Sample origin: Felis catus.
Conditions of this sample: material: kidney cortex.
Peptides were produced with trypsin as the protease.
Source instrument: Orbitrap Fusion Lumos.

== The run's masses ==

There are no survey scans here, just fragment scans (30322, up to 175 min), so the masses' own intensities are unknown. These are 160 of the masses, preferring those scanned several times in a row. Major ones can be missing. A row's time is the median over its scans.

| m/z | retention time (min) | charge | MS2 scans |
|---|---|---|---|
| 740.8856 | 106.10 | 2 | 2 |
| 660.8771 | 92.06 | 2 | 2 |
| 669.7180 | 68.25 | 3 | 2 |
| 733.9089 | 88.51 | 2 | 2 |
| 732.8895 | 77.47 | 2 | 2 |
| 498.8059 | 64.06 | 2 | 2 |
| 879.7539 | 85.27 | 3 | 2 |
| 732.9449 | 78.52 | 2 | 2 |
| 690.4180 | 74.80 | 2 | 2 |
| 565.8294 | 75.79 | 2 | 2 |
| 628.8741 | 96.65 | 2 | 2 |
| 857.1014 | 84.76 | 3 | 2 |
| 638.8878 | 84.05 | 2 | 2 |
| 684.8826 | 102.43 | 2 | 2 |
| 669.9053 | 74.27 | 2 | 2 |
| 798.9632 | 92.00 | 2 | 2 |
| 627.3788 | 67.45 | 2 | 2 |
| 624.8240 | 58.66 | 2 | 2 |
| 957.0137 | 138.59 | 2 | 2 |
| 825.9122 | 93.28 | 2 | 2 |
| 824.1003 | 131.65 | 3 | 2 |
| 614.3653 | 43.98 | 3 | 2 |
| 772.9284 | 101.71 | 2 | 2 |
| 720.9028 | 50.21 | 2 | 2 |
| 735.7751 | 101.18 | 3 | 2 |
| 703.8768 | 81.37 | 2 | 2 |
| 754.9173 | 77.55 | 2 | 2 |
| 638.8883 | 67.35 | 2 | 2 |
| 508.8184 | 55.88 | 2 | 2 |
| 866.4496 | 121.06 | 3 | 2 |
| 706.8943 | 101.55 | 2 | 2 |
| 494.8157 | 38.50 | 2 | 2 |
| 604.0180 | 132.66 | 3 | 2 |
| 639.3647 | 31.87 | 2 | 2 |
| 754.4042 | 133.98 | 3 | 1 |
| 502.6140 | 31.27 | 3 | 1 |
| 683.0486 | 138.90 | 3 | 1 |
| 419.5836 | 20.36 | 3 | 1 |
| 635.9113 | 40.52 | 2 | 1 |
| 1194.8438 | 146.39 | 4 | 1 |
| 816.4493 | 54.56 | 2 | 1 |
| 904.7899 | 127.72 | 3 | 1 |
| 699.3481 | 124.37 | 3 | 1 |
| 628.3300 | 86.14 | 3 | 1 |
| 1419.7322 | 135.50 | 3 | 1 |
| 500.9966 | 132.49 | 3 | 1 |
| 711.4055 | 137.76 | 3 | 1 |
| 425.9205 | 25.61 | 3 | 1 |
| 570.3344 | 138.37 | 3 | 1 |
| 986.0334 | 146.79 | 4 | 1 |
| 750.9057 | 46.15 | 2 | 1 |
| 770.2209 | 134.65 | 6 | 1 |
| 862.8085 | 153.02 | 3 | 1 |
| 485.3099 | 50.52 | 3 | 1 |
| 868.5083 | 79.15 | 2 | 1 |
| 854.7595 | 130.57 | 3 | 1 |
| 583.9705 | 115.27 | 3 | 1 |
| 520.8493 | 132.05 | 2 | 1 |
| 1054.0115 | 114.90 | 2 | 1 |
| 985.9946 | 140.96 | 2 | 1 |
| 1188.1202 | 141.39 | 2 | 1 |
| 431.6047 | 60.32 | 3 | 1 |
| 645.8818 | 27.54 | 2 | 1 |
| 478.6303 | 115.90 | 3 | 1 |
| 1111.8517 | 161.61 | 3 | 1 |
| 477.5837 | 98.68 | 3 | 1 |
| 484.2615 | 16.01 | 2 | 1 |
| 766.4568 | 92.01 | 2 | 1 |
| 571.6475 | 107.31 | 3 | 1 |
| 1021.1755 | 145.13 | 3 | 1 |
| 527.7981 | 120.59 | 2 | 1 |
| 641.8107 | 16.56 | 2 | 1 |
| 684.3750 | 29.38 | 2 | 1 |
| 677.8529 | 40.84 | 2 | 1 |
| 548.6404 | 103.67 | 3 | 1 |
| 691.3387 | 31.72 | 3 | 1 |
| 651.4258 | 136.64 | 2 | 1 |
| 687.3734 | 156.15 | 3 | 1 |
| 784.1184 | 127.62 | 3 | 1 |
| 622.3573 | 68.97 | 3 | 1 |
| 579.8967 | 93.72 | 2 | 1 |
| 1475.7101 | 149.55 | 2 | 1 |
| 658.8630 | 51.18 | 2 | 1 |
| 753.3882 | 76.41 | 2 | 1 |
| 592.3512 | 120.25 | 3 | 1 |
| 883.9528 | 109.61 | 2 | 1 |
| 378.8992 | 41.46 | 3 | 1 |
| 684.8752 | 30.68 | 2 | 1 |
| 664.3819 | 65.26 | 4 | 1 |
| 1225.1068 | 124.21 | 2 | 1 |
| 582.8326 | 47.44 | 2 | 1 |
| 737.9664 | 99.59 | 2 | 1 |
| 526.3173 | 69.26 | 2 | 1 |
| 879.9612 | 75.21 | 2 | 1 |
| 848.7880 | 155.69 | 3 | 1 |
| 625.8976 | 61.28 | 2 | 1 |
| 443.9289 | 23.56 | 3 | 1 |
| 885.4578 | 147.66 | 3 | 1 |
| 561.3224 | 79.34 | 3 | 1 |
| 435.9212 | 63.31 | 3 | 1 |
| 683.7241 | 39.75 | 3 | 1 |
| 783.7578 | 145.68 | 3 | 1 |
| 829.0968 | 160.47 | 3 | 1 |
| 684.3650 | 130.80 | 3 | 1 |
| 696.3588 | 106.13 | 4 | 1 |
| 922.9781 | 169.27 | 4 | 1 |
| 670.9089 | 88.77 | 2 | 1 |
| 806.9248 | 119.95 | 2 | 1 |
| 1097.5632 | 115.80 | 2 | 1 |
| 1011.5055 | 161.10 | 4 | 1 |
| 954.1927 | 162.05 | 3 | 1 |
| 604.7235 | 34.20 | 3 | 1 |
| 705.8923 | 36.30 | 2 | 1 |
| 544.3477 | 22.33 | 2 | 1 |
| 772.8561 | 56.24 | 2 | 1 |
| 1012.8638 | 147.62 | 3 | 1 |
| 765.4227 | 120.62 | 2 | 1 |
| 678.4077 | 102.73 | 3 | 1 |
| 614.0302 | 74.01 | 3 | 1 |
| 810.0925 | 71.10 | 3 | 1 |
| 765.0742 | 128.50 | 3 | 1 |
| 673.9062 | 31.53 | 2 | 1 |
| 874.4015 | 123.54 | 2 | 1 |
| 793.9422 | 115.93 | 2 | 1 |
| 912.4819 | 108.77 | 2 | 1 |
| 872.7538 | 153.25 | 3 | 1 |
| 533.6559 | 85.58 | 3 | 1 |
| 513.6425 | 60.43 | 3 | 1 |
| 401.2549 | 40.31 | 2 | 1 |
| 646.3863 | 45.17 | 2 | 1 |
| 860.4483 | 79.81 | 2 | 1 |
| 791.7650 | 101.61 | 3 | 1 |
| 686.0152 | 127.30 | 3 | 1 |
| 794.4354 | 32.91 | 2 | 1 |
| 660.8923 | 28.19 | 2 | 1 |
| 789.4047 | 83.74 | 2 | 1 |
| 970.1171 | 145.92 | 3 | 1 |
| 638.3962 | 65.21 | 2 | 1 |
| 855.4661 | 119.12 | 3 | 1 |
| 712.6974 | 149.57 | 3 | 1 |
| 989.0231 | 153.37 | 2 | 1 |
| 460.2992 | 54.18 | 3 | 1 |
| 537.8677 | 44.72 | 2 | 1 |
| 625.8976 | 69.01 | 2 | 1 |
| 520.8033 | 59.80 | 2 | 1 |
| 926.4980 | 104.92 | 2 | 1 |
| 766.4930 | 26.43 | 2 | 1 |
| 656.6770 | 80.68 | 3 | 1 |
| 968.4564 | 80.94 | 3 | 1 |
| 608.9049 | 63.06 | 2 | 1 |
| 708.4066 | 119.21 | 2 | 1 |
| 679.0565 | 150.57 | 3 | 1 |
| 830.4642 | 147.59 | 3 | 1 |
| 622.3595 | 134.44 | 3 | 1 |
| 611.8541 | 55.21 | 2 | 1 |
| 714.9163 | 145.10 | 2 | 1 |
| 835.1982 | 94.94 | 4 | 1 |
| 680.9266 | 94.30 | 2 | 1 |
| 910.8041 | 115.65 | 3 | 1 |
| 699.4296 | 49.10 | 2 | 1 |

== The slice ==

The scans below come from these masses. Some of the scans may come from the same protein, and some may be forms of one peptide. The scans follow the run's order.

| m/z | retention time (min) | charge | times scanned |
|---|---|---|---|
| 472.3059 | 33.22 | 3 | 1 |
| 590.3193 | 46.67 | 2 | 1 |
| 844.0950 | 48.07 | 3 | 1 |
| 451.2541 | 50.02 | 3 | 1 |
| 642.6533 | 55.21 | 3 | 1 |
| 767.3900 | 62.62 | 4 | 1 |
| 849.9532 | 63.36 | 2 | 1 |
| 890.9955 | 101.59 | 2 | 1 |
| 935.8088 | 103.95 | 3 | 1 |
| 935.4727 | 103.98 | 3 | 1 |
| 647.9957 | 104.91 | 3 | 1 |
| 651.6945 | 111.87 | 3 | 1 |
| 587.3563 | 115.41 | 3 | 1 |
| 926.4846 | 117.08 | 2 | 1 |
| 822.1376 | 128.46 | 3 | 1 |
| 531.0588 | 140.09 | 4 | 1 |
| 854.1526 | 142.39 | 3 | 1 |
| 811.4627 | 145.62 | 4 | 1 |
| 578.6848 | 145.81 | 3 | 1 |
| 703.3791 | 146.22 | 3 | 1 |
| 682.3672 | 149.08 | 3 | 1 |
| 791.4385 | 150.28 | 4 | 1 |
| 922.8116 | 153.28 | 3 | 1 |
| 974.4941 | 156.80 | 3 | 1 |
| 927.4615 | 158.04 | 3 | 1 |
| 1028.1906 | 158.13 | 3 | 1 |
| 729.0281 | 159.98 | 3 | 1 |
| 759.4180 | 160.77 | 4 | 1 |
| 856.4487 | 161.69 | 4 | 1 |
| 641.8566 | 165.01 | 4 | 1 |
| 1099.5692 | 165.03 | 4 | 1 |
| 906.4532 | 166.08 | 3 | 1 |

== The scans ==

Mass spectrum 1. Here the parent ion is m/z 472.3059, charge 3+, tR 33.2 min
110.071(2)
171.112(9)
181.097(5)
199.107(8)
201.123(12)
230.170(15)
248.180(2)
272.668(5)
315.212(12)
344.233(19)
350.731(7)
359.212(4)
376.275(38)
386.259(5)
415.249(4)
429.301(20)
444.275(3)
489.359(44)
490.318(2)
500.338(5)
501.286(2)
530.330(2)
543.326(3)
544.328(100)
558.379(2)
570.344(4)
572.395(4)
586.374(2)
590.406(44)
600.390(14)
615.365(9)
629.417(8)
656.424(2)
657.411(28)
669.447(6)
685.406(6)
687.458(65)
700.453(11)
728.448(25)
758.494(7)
ID: AK(tmt)DIAPTLK(tmt) (near certain, 99%)
What each peak is:
171.11: int PT-CO
181.10: int PT-H2O
199.11: int PT
230.17: intact tag
272.67: b3++
344.23: y4++
376.28: y1
429.30: b2
489.36: y2
544.33: b3
572.40: y3-H2O
586.37: int K(tmt)DI
590.41: y3
629.42: a4
657.41: b4
669.45: y4-H2O
687.46: y4
700.45: a5
728.45: b5
758.49: y5

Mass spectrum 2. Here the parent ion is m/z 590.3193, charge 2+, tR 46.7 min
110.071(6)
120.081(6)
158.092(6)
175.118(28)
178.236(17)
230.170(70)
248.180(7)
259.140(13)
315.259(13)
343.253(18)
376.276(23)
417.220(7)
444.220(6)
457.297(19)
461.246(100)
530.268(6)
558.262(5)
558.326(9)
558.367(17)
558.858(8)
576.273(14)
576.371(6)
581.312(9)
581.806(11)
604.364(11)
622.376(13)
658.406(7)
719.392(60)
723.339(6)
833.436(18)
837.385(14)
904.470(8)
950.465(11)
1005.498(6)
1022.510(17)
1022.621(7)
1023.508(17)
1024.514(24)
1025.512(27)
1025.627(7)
ID: (tmt)-INFN(deam)NATR (near certain, 99%)
What each peak is:
120.08: imm. F
158.09: y1-NH3
175.12: y1
230.17: intact tag
259.14: y2-NH3
315.26: a1
343.25: b1
444.22: y4-NH3
457.30: b2
461.25: y4
558.26: y5-H2O
576.27: y5
576.37: a3
581.31: precursor-H2O++
581.81: precursor-NH3++
604.36: b3
719.39: b4
723.34: y6
833.44: b5
837.39: y7
904.47: b6

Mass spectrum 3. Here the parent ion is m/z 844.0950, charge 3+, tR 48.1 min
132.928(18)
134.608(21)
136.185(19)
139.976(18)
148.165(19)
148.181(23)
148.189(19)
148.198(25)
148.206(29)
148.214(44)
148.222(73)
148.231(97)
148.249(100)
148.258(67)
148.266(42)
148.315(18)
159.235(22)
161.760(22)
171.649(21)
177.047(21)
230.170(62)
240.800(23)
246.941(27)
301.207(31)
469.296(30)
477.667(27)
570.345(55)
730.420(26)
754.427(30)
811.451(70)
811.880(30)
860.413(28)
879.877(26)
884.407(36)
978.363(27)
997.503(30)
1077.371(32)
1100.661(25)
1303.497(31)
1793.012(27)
ID: (tmt)-APATPSGPPPTSDQLTHVDAEGR (very likely, 90%)
What each peak is:
230.17: intact tag
301.21: b1
469.30: b3
570.35: b4
754.43: b6
811.45: b7
811.88: y15++
860.41: y16++
884.41: y8
997.50: y9

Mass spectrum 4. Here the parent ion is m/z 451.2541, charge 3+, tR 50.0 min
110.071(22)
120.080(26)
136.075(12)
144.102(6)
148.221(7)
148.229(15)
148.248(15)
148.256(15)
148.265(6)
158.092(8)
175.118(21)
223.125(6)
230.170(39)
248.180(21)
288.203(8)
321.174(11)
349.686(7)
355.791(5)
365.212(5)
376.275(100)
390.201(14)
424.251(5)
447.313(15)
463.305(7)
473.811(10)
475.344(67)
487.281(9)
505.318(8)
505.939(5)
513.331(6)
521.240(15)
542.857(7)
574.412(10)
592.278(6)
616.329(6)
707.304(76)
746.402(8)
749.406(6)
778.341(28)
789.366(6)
ID: (tmt)-C(cam)MADAVVK(tmt) (near certain, 99%)
What each peak is:
230.17: intact tag
376.28: y1
390.20: b1
475.34: y2
521.24: b2
574.41: y3
592.28: b3
707.30: b4
778.34: b5

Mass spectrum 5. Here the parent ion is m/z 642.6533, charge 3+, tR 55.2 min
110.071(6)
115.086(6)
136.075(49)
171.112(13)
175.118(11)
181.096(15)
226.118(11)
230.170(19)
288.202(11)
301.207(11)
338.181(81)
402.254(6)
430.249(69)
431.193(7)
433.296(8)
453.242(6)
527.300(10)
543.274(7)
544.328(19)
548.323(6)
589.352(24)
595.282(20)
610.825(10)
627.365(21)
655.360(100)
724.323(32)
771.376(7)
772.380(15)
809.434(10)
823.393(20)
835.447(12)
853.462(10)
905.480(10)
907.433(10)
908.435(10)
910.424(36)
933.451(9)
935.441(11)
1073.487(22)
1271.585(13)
ID: (tmt)-AEPQPTYSVEAADYR (near certain, 99%)
What each peak is:
136.08: imm. Y
175.12: y1
226.12: int PQ
230.17: intact tag
301.21: b1
338.18: y2
402.25: a2
430.25: b2
527.30: b3
595.28: y5
627.37: a4
655.36: b4
724.32: y6
823.39: y7
835.45: b6-H2O
853.46: b6
910.42: y8
1073.49: y9
1271.59: y11

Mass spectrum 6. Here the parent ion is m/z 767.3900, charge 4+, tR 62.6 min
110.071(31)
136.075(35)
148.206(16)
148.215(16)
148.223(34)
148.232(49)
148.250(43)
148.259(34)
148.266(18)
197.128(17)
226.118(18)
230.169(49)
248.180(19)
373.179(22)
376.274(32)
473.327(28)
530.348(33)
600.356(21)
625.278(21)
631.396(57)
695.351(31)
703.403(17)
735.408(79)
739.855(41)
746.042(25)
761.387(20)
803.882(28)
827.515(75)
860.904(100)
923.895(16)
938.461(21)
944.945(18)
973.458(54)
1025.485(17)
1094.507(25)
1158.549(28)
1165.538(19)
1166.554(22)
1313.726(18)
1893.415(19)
ID: (tmt)-REQGYTPSGTGN(deam)QNPAGMYPVTGPK(tmt) (likely, 75%) / (tmt)-REQ(deam)GYTPSGTGNQNPAGMYPVTGPK(tmt) (long shot, 10%)
What each peak is (first sequence):
136.08: imm. Y
226.12: int PAG
230.17: intact tag
376.27: y1
473.33: y2
530.35: y3
631.40: y4
739.86: b12++
803.88: b13++
827.52: y6
860.90: b14++
944.95: b16++
973.46: b17++

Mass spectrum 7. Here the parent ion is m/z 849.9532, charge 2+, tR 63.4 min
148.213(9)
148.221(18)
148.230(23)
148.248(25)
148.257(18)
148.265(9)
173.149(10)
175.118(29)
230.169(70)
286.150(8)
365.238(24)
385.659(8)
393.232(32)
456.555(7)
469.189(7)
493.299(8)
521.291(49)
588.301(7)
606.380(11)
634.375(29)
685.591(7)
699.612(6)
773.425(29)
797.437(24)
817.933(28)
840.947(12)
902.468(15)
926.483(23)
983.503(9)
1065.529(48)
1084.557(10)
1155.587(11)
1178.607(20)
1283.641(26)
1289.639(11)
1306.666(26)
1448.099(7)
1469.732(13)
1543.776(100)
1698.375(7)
ID: (tmt)-YQIYEGTAQIQR (near certain, 99%)
What each peak is:
175.12: y1
230.17: intact tag
286.15: y2-NH3
365.24: a1
393.23: b1
493.30: a2
521.29: b2
606.38: a3
634.38: b3
773.43: y7
797.44: b4
840.95: precursor-H2O++
902.47: y8
926.48: b5
983.50: b6
1065.53: y9
1084.56: b7
1155.59: b8
1178.61: y10
1283.64: b9
1289.64: y11-NH3
1306.67: y11

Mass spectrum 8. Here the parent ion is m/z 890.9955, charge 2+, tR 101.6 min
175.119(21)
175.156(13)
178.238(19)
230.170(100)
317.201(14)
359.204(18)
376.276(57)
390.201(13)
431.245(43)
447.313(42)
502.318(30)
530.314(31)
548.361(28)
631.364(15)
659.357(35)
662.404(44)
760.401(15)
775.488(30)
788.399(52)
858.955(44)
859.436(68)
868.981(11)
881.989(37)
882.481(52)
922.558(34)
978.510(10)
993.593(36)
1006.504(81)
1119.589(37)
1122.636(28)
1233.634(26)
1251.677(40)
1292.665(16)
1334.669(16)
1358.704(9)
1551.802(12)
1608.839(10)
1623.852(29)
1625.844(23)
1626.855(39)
ID: (tmt)-SNVEEAFINTAK(tmt) (near certain, 99%)
What each peak is:
230.17: intact tag
317.20: b1
376.28: y1
431.25: b2
447.31: y2
502.32: a3
530.31: b3
548.36: y3
631.36: a4
659.36: b4
662.40: y4
760.40: a5
775.49: y5
788.40: b5
859.44: b6
881.99: precursor-H2O++
882.48: precursor-NH3++
922.56: y6
978.51: a7
993.59: y7
1006.50: b7
1119.59: b8
1122.64: y8
1233.63: b9
1251.68: y9
1334.67: b10

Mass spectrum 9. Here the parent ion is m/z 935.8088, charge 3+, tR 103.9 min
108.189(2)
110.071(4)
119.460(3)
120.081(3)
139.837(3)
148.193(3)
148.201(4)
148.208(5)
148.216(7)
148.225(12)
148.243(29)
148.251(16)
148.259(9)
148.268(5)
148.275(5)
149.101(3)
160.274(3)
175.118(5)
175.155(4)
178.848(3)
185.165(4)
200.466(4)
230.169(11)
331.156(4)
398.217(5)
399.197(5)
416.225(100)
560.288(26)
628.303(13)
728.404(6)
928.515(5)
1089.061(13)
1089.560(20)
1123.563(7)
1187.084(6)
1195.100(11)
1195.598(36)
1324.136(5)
ID: (tmt)-TNN(deam)GFVQNEDILEK(tmt)DPDPGSR selected as M+1 (likely, 75%) / (tmt)-TN(deam)NGFVQNEDILEK(tmt)DPDPGSR selected as M+1 (long shot, 5%)
What each peak is (first sequence):
120.08: imm. F
175.12: y1
230.17: intact tag
398.22: y4-H2O
399.20: y4-NH3
416.23: y4
560.29: b3
628.30: y6
728.40: y11++
1089.06: b15++
1089.56: b15++ 13C
1195.10: b17++
1195.60: b17++ 13C

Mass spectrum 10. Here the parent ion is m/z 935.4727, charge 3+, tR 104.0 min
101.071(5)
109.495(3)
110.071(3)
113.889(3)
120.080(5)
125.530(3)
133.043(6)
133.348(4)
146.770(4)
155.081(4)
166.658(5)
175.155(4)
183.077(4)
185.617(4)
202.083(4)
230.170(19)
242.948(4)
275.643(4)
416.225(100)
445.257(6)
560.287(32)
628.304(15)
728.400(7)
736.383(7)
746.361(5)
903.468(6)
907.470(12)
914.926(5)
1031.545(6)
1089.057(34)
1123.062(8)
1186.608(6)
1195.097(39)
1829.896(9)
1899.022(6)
ID: (tmt)-TNN(deam)GFVQNEDILEK(tmt)DPDPGSR (likely, 75%)
What each peak is:
101.07: imm. Q
120.08: imm. F
155.08: int PG
230.17: intact tag
416.23: y4
445.26: b2
560.29: b3
628.30: y6
728.40: y11++
746.36: b5-H2O
1031.55: b14++
1089.06: b15++
1123.06: y18++
1195.10: b17++

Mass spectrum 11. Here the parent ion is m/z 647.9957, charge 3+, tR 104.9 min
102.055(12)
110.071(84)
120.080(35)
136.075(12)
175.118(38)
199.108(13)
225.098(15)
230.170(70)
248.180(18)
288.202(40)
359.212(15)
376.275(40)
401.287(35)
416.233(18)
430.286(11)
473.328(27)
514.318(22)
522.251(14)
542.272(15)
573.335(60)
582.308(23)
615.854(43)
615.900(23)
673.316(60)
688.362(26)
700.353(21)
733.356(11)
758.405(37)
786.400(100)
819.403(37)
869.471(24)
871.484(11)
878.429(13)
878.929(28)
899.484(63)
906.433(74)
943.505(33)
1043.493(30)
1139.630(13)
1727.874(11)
ID: (tmt)-EGPC(cam)LIHSMN(deam)GDLLR (very likely, 90%)
What each peak is:
102.06: imm. E
110.07: imm. H
175.12: y1
225.10: int HS
230.17: intact tag
288.20: y2
359.21: b1
401.29: y3
416.23: b2
522.25: y9++
573.34: y5
673.32: b4
688.36: y6
758.41: a5
786.40: b5
819.40: y7
871.48: a6
899.48: b6
906.43: y8
1043.49: y9

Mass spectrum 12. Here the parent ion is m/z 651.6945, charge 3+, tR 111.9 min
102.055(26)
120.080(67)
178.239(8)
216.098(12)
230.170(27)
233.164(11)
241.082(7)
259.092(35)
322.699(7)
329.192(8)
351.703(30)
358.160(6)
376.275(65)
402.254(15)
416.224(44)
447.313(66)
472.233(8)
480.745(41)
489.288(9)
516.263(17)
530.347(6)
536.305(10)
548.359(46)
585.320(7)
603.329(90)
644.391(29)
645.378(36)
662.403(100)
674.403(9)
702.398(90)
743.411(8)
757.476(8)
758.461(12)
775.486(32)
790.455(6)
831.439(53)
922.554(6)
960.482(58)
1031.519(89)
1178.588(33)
Compared with scan 8, this peptide measures about 172.09 Da heavier. Recurring here: that scan's y1, y2, y3, y4, y5 and y6. Moved by the same mass: that scan's b1 to 489.29 (b3 here), b2 to 603.33 (b4 here), b3 to 702.40 (b5 here), b4 to 831.44 (b6 here), b5 to 960.48 (b7 here).
ID: (tmt)-TASNVEEAFINTAK(tmt) (near certain, 99%)
What each peak is:
102.06: imm. E
120.08: imm. F
216.10: int NT
230.17: intact tag
241.08: int EE-H2O
259.09: int EE
322.70: y4-H2O++
358.16: int VEE
376.28: y1
402.25: b2
447.31: y2
489.29: b3
530.35: y3-H2O
548.36: y3
585.32: b4-H2O
603.33: b4
644.39: y4-H2O
645.38: y4-NH3
662.40: y4
674.40: a5
702.40: b5
757.48: y5-H2O
758.46: y5-NH3
775.49: y5
831.44: b6
922.55: y6
960.48: b7
1031.52: b8
1178.59: b9

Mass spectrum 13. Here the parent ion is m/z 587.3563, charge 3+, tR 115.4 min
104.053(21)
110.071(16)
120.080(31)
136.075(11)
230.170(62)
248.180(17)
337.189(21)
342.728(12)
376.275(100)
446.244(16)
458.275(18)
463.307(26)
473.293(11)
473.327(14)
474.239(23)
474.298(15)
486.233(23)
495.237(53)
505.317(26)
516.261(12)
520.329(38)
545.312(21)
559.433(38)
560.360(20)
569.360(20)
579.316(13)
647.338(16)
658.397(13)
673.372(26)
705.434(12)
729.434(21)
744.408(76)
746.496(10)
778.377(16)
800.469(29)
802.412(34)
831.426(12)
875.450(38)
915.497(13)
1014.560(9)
ID: (tmt)-VESEQIVLIGSK(tmt) (very likely, 95%)
What each peak is:
230.17: intact tag
376.28: y1
463.31: y2
520.33: y3
545.31: b3
746.50: y5
802.41: b5
915.50: b6
1014.56: b7
Apparently also in the isolation window: (tmt)-VLSEAAVSASLEK(tmt) (3+), giving y2 505.32, b4 658.40, y4 705.43, b5 729.43, b6 800.47

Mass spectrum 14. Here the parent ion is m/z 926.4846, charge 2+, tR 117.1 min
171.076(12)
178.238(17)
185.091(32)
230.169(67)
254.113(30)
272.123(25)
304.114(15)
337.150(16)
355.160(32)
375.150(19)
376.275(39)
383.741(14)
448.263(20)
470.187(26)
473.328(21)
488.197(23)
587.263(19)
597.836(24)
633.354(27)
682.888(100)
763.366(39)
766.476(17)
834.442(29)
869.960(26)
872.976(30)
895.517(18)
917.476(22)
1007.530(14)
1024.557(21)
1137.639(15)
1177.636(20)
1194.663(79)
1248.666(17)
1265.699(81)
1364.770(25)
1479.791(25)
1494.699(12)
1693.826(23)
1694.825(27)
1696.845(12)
ID: (ac)-AASTDVAGLEESFRK(tmt) (near certain, 99%)
What each peak is:
185.09: b2
230.17: intact tag
254.11: b3-H2O
272.12: b3
304.11: int STD
355.16: b4-H2O
375.15: int ASTD
376.28: y1
470.19: b5-H2O
488.20: b5
587.26: b6
597.84: y8++
633.35: y9++
682.89: y10++
766.48: y4
834.44: y13++
869.96: y14++
895.52: y5
917.48: precursor-H2O++
1007.53: y6-NH3
1024.56: y6
1137.64: y7
1177.64: y8-NH3
1194.66: y8
1248.67: y9-NH3
1265.70: y9
1364.77: y10
1479.79: y11

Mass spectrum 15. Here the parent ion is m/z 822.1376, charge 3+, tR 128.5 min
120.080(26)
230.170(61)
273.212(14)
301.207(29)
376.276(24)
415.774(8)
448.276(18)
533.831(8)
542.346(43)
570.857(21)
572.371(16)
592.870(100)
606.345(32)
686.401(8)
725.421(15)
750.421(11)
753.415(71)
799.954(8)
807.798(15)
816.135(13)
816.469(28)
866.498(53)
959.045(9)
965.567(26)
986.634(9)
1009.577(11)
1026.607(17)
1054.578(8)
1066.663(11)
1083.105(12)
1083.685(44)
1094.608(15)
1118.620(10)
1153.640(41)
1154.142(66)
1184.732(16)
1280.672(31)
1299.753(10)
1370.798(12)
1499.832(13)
ID: (tmt)-AFTGFIVEADTPGVQIGRK(tmt) (near certain, 99%)
What each peak is:
120.08: imm. F
230.17: intact tag
273.21: a1
301.21: b1
376.28: y1
415.77: y5++
448.28: b2
533.83: y8-NH3++
542.35: y8++
572.37: y3-NH3
592.87: y9++
606.35: b4
725.42: a5
750.42: y12++
753.42: b5
799.95: y13++
816.14: precursor-H2O+++
816.47: precursor-NH3+++
866.50: b6
965.57: b7
986.63: y7
1066.66: y8-NH3
1083.69: y8
1094.61: b8
1184.73: y9
1280.67: b10
1299.75: y10
1370.80: y11
1499.83: y12

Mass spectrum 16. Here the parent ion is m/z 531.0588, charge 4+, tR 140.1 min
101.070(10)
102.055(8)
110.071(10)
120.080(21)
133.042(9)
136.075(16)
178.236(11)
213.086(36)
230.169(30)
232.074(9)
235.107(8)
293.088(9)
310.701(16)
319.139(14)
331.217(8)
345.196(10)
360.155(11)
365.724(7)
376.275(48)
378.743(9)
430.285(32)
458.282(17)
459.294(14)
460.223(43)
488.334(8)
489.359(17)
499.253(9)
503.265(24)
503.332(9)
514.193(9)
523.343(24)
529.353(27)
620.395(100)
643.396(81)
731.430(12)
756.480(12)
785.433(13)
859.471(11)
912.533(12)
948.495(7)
ID: (tmt)-TVVNISSVC(cam)ALQPFK(tmt) (near certain, 99%)
What each peak is:
101.07: imm. Q
120.08: imm. F
133.04: imm. C(cam)
230.17: intact tag
232.07: int C(cam)A
310.70: y3++
331.22: b1
376.28: y1
430.29: b2
458.28: y6-NH3++
523.34: y2
529.35: b3
620.40: y3
643.40: b4
731.43: y4-NH3
756.48: b5
912.53: b7-H2O

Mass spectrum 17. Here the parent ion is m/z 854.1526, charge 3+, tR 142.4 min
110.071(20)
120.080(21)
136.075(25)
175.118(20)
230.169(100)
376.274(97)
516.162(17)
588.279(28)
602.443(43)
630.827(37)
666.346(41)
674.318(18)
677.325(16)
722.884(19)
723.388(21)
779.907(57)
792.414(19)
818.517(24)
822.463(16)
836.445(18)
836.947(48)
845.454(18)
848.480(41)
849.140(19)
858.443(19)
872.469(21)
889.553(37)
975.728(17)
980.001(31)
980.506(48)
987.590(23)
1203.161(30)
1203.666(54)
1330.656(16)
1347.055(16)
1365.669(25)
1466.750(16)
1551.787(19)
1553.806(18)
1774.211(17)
ID: (tmt)-ENDADK(tmt)EALNLATDILK(tmt) (near certain, 99%)
What each peak is:
230.17: intact tag
376.27: y1
588.28: b3
602.44: y3
630.83: b7++
666.35: b8++
722.88: b9++
723.39: b9++ 13C
779.91: b10++
818.52: y5
836.45: b11++
848.48: precursor-NH3+++
889.55: y6
980.00: b14++
980.51: b14++ 13C

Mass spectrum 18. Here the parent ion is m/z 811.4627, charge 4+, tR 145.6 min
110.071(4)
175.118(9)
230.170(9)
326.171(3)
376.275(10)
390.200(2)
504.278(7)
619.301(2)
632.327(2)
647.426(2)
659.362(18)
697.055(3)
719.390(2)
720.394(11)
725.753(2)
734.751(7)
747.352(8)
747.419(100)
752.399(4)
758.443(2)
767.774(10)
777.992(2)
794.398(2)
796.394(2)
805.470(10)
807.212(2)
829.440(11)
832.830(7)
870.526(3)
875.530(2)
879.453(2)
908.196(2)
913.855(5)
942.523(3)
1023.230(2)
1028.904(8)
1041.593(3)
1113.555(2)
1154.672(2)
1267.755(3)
ID: (tmt)-C(cam)LEN(deam)GNLK(tmt)DK(tmt)DILVLPLDLTDR (near certain, 98%)
What each peak is:
175.12: y1
230.17: intact tag
326.17: int PLD
390.20: b1
504.28: y4
619.30: y5
632.33: b3
659.36: b11+++
697.06: b12+++
734.75: b13+++
747.35: b4
752.40: b9++
767.77: b14+++
805.47: b15+++
807.21: precursor-NH3++++
829.44: y7
832.83: y18+++
870.53: y13++
913.86: b18+++
942.52: y8
1041.59: y9
1154.67: y10
1267.76: y11

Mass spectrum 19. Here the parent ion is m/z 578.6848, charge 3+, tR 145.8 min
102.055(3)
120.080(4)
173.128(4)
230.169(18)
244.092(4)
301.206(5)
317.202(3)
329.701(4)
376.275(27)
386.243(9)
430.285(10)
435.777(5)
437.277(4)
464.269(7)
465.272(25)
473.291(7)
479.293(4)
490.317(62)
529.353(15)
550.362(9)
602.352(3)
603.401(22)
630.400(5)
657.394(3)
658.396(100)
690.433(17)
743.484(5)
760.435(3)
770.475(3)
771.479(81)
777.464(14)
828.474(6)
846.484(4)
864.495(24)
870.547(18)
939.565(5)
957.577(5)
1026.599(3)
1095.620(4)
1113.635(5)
ID: (tmt)-SIVELVSSSLNK(tmt) (near certain, 99%)
What each peak is:
102.06: imm. E
230.17: intact tag
317.20: b1
376.28: y1
430.29: b2
473.29: y2-NH3
490.32: y2
529.35: b3
603.40: y3
630.40: a4
658.40: b4
690.43: y4
743.48: a5
760.44: y5-NH3
771.48: b5
777.46: y5
846.48: y6-H2O
864.50: y6
870.55: b6
939.57: b7-H2O
957.58: b7
1026.60: b8-H2O
1113.64: b9-H2O

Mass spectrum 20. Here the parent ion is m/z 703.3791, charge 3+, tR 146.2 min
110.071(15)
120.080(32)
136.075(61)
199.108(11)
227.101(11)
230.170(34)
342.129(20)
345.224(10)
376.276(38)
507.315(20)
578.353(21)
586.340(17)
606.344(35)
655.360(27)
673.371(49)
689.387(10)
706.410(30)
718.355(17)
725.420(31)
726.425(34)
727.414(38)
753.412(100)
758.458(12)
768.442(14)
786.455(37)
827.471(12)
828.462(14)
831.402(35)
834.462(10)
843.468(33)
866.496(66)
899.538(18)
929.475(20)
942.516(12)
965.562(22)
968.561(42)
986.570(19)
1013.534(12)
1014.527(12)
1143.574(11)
Relative to scan 15, the neutral mass is about 356.28 Da lighter. Shared peaks include that scan's b4, b5, b6 and b7. Moved by the same mass: scan 15's y8 to 727.41 (y7 here), y9 to 828.46 (y8 here), y11 to 1014.53 (y10 here), y12 to 1143.57 (y11 here).
ID: (tmt)-AFTGFIVEADTPGVQ(deam)IGR (likely, 80%)
What each peak is:
120.08: imm. F
230.17: intact tag
345.22: y3
578.35: a4
606.34: b4
725.42: a5
727.41: y7
753.41: b5
828.46: y8
866.50: b6
965.56: b7
1014.53: y10
1143.57: y11

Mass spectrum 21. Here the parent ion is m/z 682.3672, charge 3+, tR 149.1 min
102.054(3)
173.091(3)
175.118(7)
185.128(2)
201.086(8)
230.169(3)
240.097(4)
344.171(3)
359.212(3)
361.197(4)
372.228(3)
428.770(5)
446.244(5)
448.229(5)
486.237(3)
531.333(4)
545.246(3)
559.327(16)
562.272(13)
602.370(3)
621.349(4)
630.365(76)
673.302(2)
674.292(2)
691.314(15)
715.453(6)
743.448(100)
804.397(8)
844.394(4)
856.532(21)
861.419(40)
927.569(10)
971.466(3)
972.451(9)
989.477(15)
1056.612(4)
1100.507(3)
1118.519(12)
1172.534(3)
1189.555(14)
ID: (tmt)-ESLALIAEQGLENSWR (near certain, 99%)
What each peak is:
102.05: imm. E
173.09: int AE-CO
175.12: y1
185.13: int LA
201.09: int AE
230.17: intact tag
344.17: y2-NH3
359.21: b1
361.20: y2
446.24: b2
448.23: y3
486.24: y8-H2O++
531.33: a3
545.25: y4-NH3
559.33: b3
562.27: y4
602.37: a4
630.37: b4
673.30: y5-H2O
674.29: y5-NH3
691.31: y5
715.45: a5
743.45: b5
804.40: y6
844.39: y7-NH3
856.53: b6
861.42: y7
927.57: b7
971.47: y8-H2O
972.45: y8-NH3
989.48: y8
1056.61: b8
1100.51: y9-H2O
1118.52: y9
1172.53: y10-NH3
1189.56: y10

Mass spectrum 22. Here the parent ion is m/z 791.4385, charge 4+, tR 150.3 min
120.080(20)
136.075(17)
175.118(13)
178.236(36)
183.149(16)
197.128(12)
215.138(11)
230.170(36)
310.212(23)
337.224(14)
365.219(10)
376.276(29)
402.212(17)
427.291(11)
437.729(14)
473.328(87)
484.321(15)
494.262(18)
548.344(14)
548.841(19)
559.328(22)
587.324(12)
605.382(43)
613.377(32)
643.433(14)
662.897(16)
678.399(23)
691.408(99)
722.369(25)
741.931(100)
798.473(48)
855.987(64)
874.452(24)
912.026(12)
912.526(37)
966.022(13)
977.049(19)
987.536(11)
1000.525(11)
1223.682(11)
ID: LTLVC(cam)STAPGPLELDLTGDLESFK(tmt)K(tmt) (near certain, 99%)
What each peak is:
120.08: imm. F
197.13: b2-H2O
215.14: b2
230.17: intact tag
310.21: b3-H2O
365.22: int PGPL
376.28: y1
427.29: b4
484.32: y4++
494.26: int PGPLE
548.84: y5++
559.33: a5
587.32: b5
605.38: y6++
662.90: y7++
691.41: y8++
741.93: y9++
798.47: y10++
855.99: y11++
912.53: y12++
977.05: y13++

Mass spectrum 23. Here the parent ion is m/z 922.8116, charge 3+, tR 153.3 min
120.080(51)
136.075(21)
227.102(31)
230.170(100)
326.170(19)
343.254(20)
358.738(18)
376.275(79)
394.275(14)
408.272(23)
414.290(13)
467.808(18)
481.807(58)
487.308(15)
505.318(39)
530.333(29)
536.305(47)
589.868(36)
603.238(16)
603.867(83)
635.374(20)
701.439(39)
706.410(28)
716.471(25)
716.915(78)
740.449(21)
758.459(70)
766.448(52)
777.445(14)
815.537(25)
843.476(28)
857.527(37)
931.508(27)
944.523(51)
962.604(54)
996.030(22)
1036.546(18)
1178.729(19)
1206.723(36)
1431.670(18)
ID: (tmt)-ISANIDTPEGGFDAIMQAAVC(cam)K(tmt) (very likely, 90%)
What each peak is:
120.08: imm. F
230.17: intact tag
343.25: b1
376.28: y1
536.31: y2
603.24: int PEGGFD
635.37: y3
706.41: y4
777.45: y5
843.48: b6
944.52: b7
1036.55: y7

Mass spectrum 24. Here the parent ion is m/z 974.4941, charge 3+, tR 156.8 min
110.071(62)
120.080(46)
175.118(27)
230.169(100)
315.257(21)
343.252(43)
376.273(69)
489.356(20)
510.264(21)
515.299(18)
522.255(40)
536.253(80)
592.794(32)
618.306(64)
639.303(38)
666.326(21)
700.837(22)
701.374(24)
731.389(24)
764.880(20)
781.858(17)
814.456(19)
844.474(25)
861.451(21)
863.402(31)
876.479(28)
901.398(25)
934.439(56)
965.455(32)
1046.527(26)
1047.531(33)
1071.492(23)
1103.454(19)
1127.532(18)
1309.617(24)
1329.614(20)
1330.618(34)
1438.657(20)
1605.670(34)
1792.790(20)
ID: (tmt)-FQQDDAHIFC(cam)AIEQIEEEIK(tmt) (very likely, 90%)
What each peak is:
110.07: imm. H
120.08: imm. F
230.17: intact tag
376.27: y1
489.36: y2
536.25: b7++
592.79: b8++
666.33: b9++
781.86: b11++
863.40: b5
876.48: y5
934.44: b6
1071.49: b7

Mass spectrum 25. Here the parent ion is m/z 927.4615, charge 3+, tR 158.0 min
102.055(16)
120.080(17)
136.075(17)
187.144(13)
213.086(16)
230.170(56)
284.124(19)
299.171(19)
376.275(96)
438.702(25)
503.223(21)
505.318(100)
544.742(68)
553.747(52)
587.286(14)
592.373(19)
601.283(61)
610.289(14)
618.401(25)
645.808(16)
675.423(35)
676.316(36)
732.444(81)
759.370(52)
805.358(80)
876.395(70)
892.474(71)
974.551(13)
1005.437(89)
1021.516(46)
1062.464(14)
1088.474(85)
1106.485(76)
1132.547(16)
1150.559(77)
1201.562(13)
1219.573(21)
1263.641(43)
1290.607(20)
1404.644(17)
ID: (tmt)-MAEDEAETIANLIEEC(cam)GGLEK(tmt) (near certain, 99%)
What each peak is:
102.06: imm. E
230.17: intact tag
299.17: int IAN
376.28: y1
505.32: y2
618.40: y3
675.42: y4
676.32: b4
732.44: y5
805.36: b5
876.40: b6
892.47: y6
1005.44: b7
1021.52: y7
1088.47: b8-H2O
1106.49: b8
1132.55: y8-H2O
1150.56: y8
1201.56: b9-H2O
1219.57: b9
1263.64: y9
1290.61: b10
1404.64: b11

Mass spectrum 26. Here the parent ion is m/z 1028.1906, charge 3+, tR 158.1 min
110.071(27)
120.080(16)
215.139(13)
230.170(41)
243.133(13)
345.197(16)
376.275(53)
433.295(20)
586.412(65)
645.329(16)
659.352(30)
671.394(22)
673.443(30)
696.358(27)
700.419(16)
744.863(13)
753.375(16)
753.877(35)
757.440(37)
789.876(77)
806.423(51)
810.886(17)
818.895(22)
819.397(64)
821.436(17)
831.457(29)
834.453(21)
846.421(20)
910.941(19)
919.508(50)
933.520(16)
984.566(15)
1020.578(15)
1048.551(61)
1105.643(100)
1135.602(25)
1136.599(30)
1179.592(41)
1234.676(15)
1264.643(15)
ID: (tmt)-DIVNYVMDHFDIEITGGLGPSM(ox)GK(tmt) (near certain, 99%)
What each peak is:
110.07: imm. H
120.08: imm. F
230.17: intact tag
345.20: b1
376.28: y1
433.30: y2
671.39: b4
700.42: y5-CH4SO
757.44: y6-CH4SO
789.88: b11++
821.44: y6
834.45: b5
846.42: b12++
910.94: b13++
933.52: b6
984.57: y9-CH4SO
1048.55: y9
1179.59: b8
Apparently also in the isolation window: (tmt)-MVLSGNPDMTAEGPFAVDAGSGFLLVTR (3+), giving b6 831.46, y10 1020.58, y11 1135.60, y12 1234.68

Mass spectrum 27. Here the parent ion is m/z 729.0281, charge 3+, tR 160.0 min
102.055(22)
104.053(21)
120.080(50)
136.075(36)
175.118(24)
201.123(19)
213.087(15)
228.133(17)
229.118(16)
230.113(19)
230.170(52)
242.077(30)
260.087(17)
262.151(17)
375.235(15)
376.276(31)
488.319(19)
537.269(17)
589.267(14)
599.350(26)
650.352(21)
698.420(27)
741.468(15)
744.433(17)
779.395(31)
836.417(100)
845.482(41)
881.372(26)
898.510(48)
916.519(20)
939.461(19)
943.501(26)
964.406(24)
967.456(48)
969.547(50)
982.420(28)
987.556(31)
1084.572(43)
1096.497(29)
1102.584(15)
ID: (tmt)-N(deam)DEYETLFNMVVEVPR (very likely, 90%)
What each peak is:
102.06: imm. E
104.05: imm. M
120.08: imm. F
136.08: imm. Y
175.12: y1
230.17: intact tag
589.27: b3
599.35: y5
698.42: y6
881.37: b5
943.50: y8
964.41: b6-H2O
982.42: b6

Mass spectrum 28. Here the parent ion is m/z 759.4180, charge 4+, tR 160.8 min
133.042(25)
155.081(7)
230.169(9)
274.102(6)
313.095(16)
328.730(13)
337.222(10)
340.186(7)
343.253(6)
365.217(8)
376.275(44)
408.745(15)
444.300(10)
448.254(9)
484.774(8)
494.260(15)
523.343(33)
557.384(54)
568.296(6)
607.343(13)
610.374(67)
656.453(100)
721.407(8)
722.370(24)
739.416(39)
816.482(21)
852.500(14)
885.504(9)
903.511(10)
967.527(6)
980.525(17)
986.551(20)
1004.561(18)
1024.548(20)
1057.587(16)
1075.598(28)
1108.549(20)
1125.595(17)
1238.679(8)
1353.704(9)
ID: (tmt)-LTLVC(cam)STAPGPLELDLTGDLESFK(tmt) (near certain, 99%)
What each peak is:
133.04: imm. C(cam)
155.08: int PG
230.17: intact tag
274.10: int TGD
340.19: int PLE
343.25: b1
365.22: int PGPL
376.28: y1
444.30: b2
494.26: int PGPLE
523.34: y2
557.38: b3
568.30: int PLELD
607.34: int PGPLEL
610.37: y3
656.45: b4
721.41: y4-H2O
739.42: y4
816.48: b5
852.50: y5
885.50: b6-H2O
903.51: b6
967.53: y6
980.53: y16++
986.55: b7-H2O
1004.56: b7
1024.55: y7
1057.59: b8-H2O
1075.60: b8
1125.60: y8
1238.68: y9
1353.70: y10

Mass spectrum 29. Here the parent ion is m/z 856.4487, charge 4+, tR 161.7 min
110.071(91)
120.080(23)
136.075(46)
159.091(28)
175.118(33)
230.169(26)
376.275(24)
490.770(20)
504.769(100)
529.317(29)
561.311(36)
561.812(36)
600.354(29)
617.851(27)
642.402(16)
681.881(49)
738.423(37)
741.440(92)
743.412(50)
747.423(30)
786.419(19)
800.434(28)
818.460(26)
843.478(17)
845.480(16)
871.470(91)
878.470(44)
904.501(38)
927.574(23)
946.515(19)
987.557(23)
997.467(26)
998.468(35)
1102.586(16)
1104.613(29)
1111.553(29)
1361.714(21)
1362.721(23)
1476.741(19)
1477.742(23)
ID: no reliable match

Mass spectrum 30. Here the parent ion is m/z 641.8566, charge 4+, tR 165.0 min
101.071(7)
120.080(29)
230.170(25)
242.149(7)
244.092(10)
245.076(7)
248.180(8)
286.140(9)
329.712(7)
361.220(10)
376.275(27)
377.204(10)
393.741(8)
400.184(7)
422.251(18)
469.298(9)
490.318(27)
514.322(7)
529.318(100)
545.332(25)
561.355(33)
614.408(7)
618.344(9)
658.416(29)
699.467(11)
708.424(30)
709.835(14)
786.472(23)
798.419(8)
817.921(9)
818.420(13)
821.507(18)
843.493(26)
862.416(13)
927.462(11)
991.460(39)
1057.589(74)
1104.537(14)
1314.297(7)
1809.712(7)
ID: (tmt)-M(ox)LQEDELQDAVLLLFANK(tmt) (near certain, 99%)
What each peak is:
101.07: imm. Q
120.08: imm. F
230.17: intact tag
242.15: int LQ
244.09: int QD
245.08: int ED
286.14: int DAV
376.28: y1
377.20: b1
490.32: y2
561.36: y3
618.34: b3
708.42: y4
798.42: b5-CH4SO
821.51: y5
843.49: y13-NH3++
862.42: b5
927.46: b6-CH4SO
991.46: b6
1104.54: b7

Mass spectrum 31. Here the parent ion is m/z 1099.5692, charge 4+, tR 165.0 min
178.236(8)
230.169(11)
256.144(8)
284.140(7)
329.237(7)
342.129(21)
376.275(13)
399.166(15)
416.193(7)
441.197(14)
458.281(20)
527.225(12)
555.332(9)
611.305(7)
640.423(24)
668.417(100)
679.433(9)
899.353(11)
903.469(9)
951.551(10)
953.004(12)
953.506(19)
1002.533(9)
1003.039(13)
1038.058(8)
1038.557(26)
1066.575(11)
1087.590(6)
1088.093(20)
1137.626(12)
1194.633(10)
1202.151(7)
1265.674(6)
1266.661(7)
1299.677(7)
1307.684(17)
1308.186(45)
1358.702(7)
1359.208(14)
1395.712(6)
ID: (tmt)-VEPIPWDQAEGDLTPDEVVAVVNQGLQEGERDFGVK(tmt) selected as M+1 (very likely, 85%)
What each peak is:
230.17: intact tag
256.14: int PW-CO
284.14: int PW
329.24: b1
342.13: int PDE
376.28: y1
399.17: int PWD
441.20: int PDEV
458.28: b2
527.23: int PWDQ
555.33: b3
611.31: int PDEVVA
640.42: a4
668.42: b4
679.43: y4
903.47: y14++
951.55: b6
953.00: y15++
953.51: y15++ 13C
1002.53: y16++
1003.04: y16++ 13C
1038.06: y17++
1038.56: y17++ 13C
1066.58: b7
1087.59: y18++
1088.09: y18++ 13C
1194.63: b8
1265.67: b9
1266.66: b9 13C
1307.68: y22++
1308.19: y22++ 13C

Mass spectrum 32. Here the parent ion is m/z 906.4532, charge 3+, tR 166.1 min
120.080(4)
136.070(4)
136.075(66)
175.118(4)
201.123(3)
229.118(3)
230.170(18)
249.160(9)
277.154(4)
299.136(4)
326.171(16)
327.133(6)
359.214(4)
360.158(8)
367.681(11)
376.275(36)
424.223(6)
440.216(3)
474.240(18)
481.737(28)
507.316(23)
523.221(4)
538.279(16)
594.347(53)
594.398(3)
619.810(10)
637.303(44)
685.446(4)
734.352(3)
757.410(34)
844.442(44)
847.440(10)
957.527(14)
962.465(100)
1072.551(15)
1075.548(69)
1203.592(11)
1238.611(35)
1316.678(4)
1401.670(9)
ID: (tmt)-EDYPIDLYYLMDLSYSMK(tmt) (near certain, 99%)
What each peak is:
136.08: imm. Y
201.12: int LS
229.12: int ID
230.17: intact tag
249.16: int LY-CO
277.15: int LY
299.14: int YY-CO
326.17: int PID
327.13: int YY
359.21: b1
360.16: int LMD
376.28: y1
440.22: int LYY
474.24: b2
507.32: y2
523.22: int YLMD
594.35: y3
637.30: b3
734.35: b4
757.41: y4
844.44: y5
847.44: b5
957.53: y6
962.47: b6
1072.55: y7
1075.55: b7
1203.59: y8
1238.61: b8
1316.68: y9
1401.67: b9

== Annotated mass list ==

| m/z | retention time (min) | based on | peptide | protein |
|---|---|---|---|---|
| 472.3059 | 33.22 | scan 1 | AK(tmt)DIAPTLK(tmt) | Haptoglobin (E3UTY9) |
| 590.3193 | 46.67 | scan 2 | (tmt)-INFN(deam)NATR | BBOX1 |
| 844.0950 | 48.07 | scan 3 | (tmt)-APATPSGPPPTSDQLTHVDAEGR | MOCS1 |
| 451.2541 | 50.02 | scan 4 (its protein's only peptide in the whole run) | (tmt)-C(cam)MADAVVK(tmt) | MICOS complex subunit MIC10 (A0ABI7ZIM1) (rests on one peptide) |
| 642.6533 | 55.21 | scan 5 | (tmt)-AEPQPTYSVEAADYR | CTTN |
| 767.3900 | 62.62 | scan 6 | (tmt)-REQGYTPSGTGN(deam)QNPAGMYPVTGPK(tmt) (site uncertain) | LPP |
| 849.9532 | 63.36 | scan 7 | (tmt)-YQIYEGTAQIQR | ALDH1A3 |
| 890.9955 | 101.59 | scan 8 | (tmt)-SNVEEAFINTAK(tmt) | ATP5MC3 |
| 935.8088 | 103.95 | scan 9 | (tmt)-TNN(deam)GFVQNEDILEK(tmt)DPDPGSR selected as M+1 (uncertain) | SLC3A1 |
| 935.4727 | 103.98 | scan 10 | (tmt)-TNN(deam)GFVQNEDILEK(tmt)DPDPGSR (uncertain) | SLC3A1, if the peptide is right |
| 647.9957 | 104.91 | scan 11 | (tmt)-EGPC(cam)LIHSMN(deam)GDLLR | LRBA |
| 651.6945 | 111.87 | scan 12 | (tmt)-TASNVEEAFINTAK(tmt) | ATP5MC3 |
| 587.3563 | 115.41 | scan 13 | (tmt)-VESEQIVLIGSK(tmt) | SYK |
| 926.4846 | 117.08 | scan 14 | (ac)-AASTDVAGLEESFRK(tmt) | TPPP3 |
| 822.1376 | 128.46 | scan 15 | (tmt)-AFTGFIVEADTPGVQIGRK(tmt) | ALDH1A3 |
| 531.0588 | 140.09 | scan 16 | (tmt)-TVVNISSVC(cam)ALQPFK(tmt) | SPR |
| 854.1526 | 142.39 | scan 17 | (tmt)-ENDADK(tmt)EALNLATDILK(tmt) | SERHL2 |
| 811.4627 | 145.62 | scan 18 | (tmt)-C(cam)LEN(deam)GNLK(tmt)DK(tmt)DILVLPLDLTDR | DHRS7 |
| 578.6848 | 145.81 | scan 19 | (tmt)-SIVELVSSSLNK(tmt) | PPA2 |
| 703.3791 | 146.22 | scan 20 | (tmt)-AFTGFIVEADTPGVQ(deam)IGR (uncertain) | ALDH1A3, if the peptide is right |
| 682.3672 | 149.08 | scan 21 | (tmt)-ESLALIAEQGLENSWR | AGXT |
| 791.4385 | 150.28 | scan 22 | LTLVC(cam)STAPGPLELDLTGDLESFK(tmt)K(tmt) | ARHGDIA |
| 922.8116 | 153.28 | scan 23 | (tmt)-ISANIDTPEGGFDAIMQAAVC(cam)K(tmt) | a variant or close relative of ITGB1 |
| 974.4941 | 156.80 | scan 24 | (tmt)-FQQDDAHIFC(cam)AIEQIEEEIK(tmt) | TARS1 |
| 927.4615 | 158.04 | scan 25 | (tmt)-MAEDEAETIANLIEEC(cam)GGLEK(tmt) | KPNA4 |
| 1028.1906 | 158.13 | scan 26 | (tmt)-DIVNYVMDHFDIEITGGLGPSM(ox)GK(tmt) | AGXT |
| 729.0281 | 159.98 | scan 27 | (tmt)-N(deam)DEYETLFNMVVEVPR | PPA2 |
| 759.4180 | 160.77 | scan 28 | (tmt)-LTLVC(cam)STAPGPLELDLTGDLESFK(tmt) | ARHGDIA |
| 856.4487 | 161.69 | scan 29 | unlabelled | - |
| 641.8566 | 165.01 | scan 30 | (tmt)-M(ox)LQEDELQDAVLLLFANK(tmt) | ADP-ribosylation factor (A0ABI7ZT40) |
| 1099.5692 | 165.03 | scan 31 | (tmt)-VEPIPWDQAEGDLTPDEVVAVVNQGLQEGERDFGVK(tmt) selected as M+1 | ADA |
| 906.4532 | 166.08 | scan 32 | (tmt)-EDYPIDLYYLMDLSYSMK(tmt) | ITGB1 |

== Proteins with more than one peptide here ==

- Scans 7 and 15: 2 peptides of Medium-chain specific acyl-CoA dehydrogenase, mitochondrial (ALDH1A3, A0ABI7Y1A1). These scans cover residues 278-296 and 457-468 of its 481 residues. Scan 20 may belong here too.
- Scans 8 and 12: 2 peptides of RAB2A, member RAS oncogene family (ATP5MC3, A0ABI7WBV7). These scans cover residues 152-165 of its 212 residues.
- Scans 19 and 27: 2 peptides of inorganic diphosphatase (PPA2, A0ABI7ZF46). These scans cover residues 91-106 and 315-326 of its 342 residues.
- Scans 21 and 26: 2 peptides of Alanine--glyoxylate aminotransferase (AGXT, P41689). These scans cover residues 296-311 and 356-379 of its 414 residues.
- Scans 22 and 28: 2 peptides of Rho GDP-dissociation inhibitor 1 (ARHGDIA, A0ABI7YR66). These scans cover residues 131-155 of its 260 residues.
- Scans 23 and 32: 2 peptides of Integrin beta-1 (ITGB1, P53713) or of its close relatives.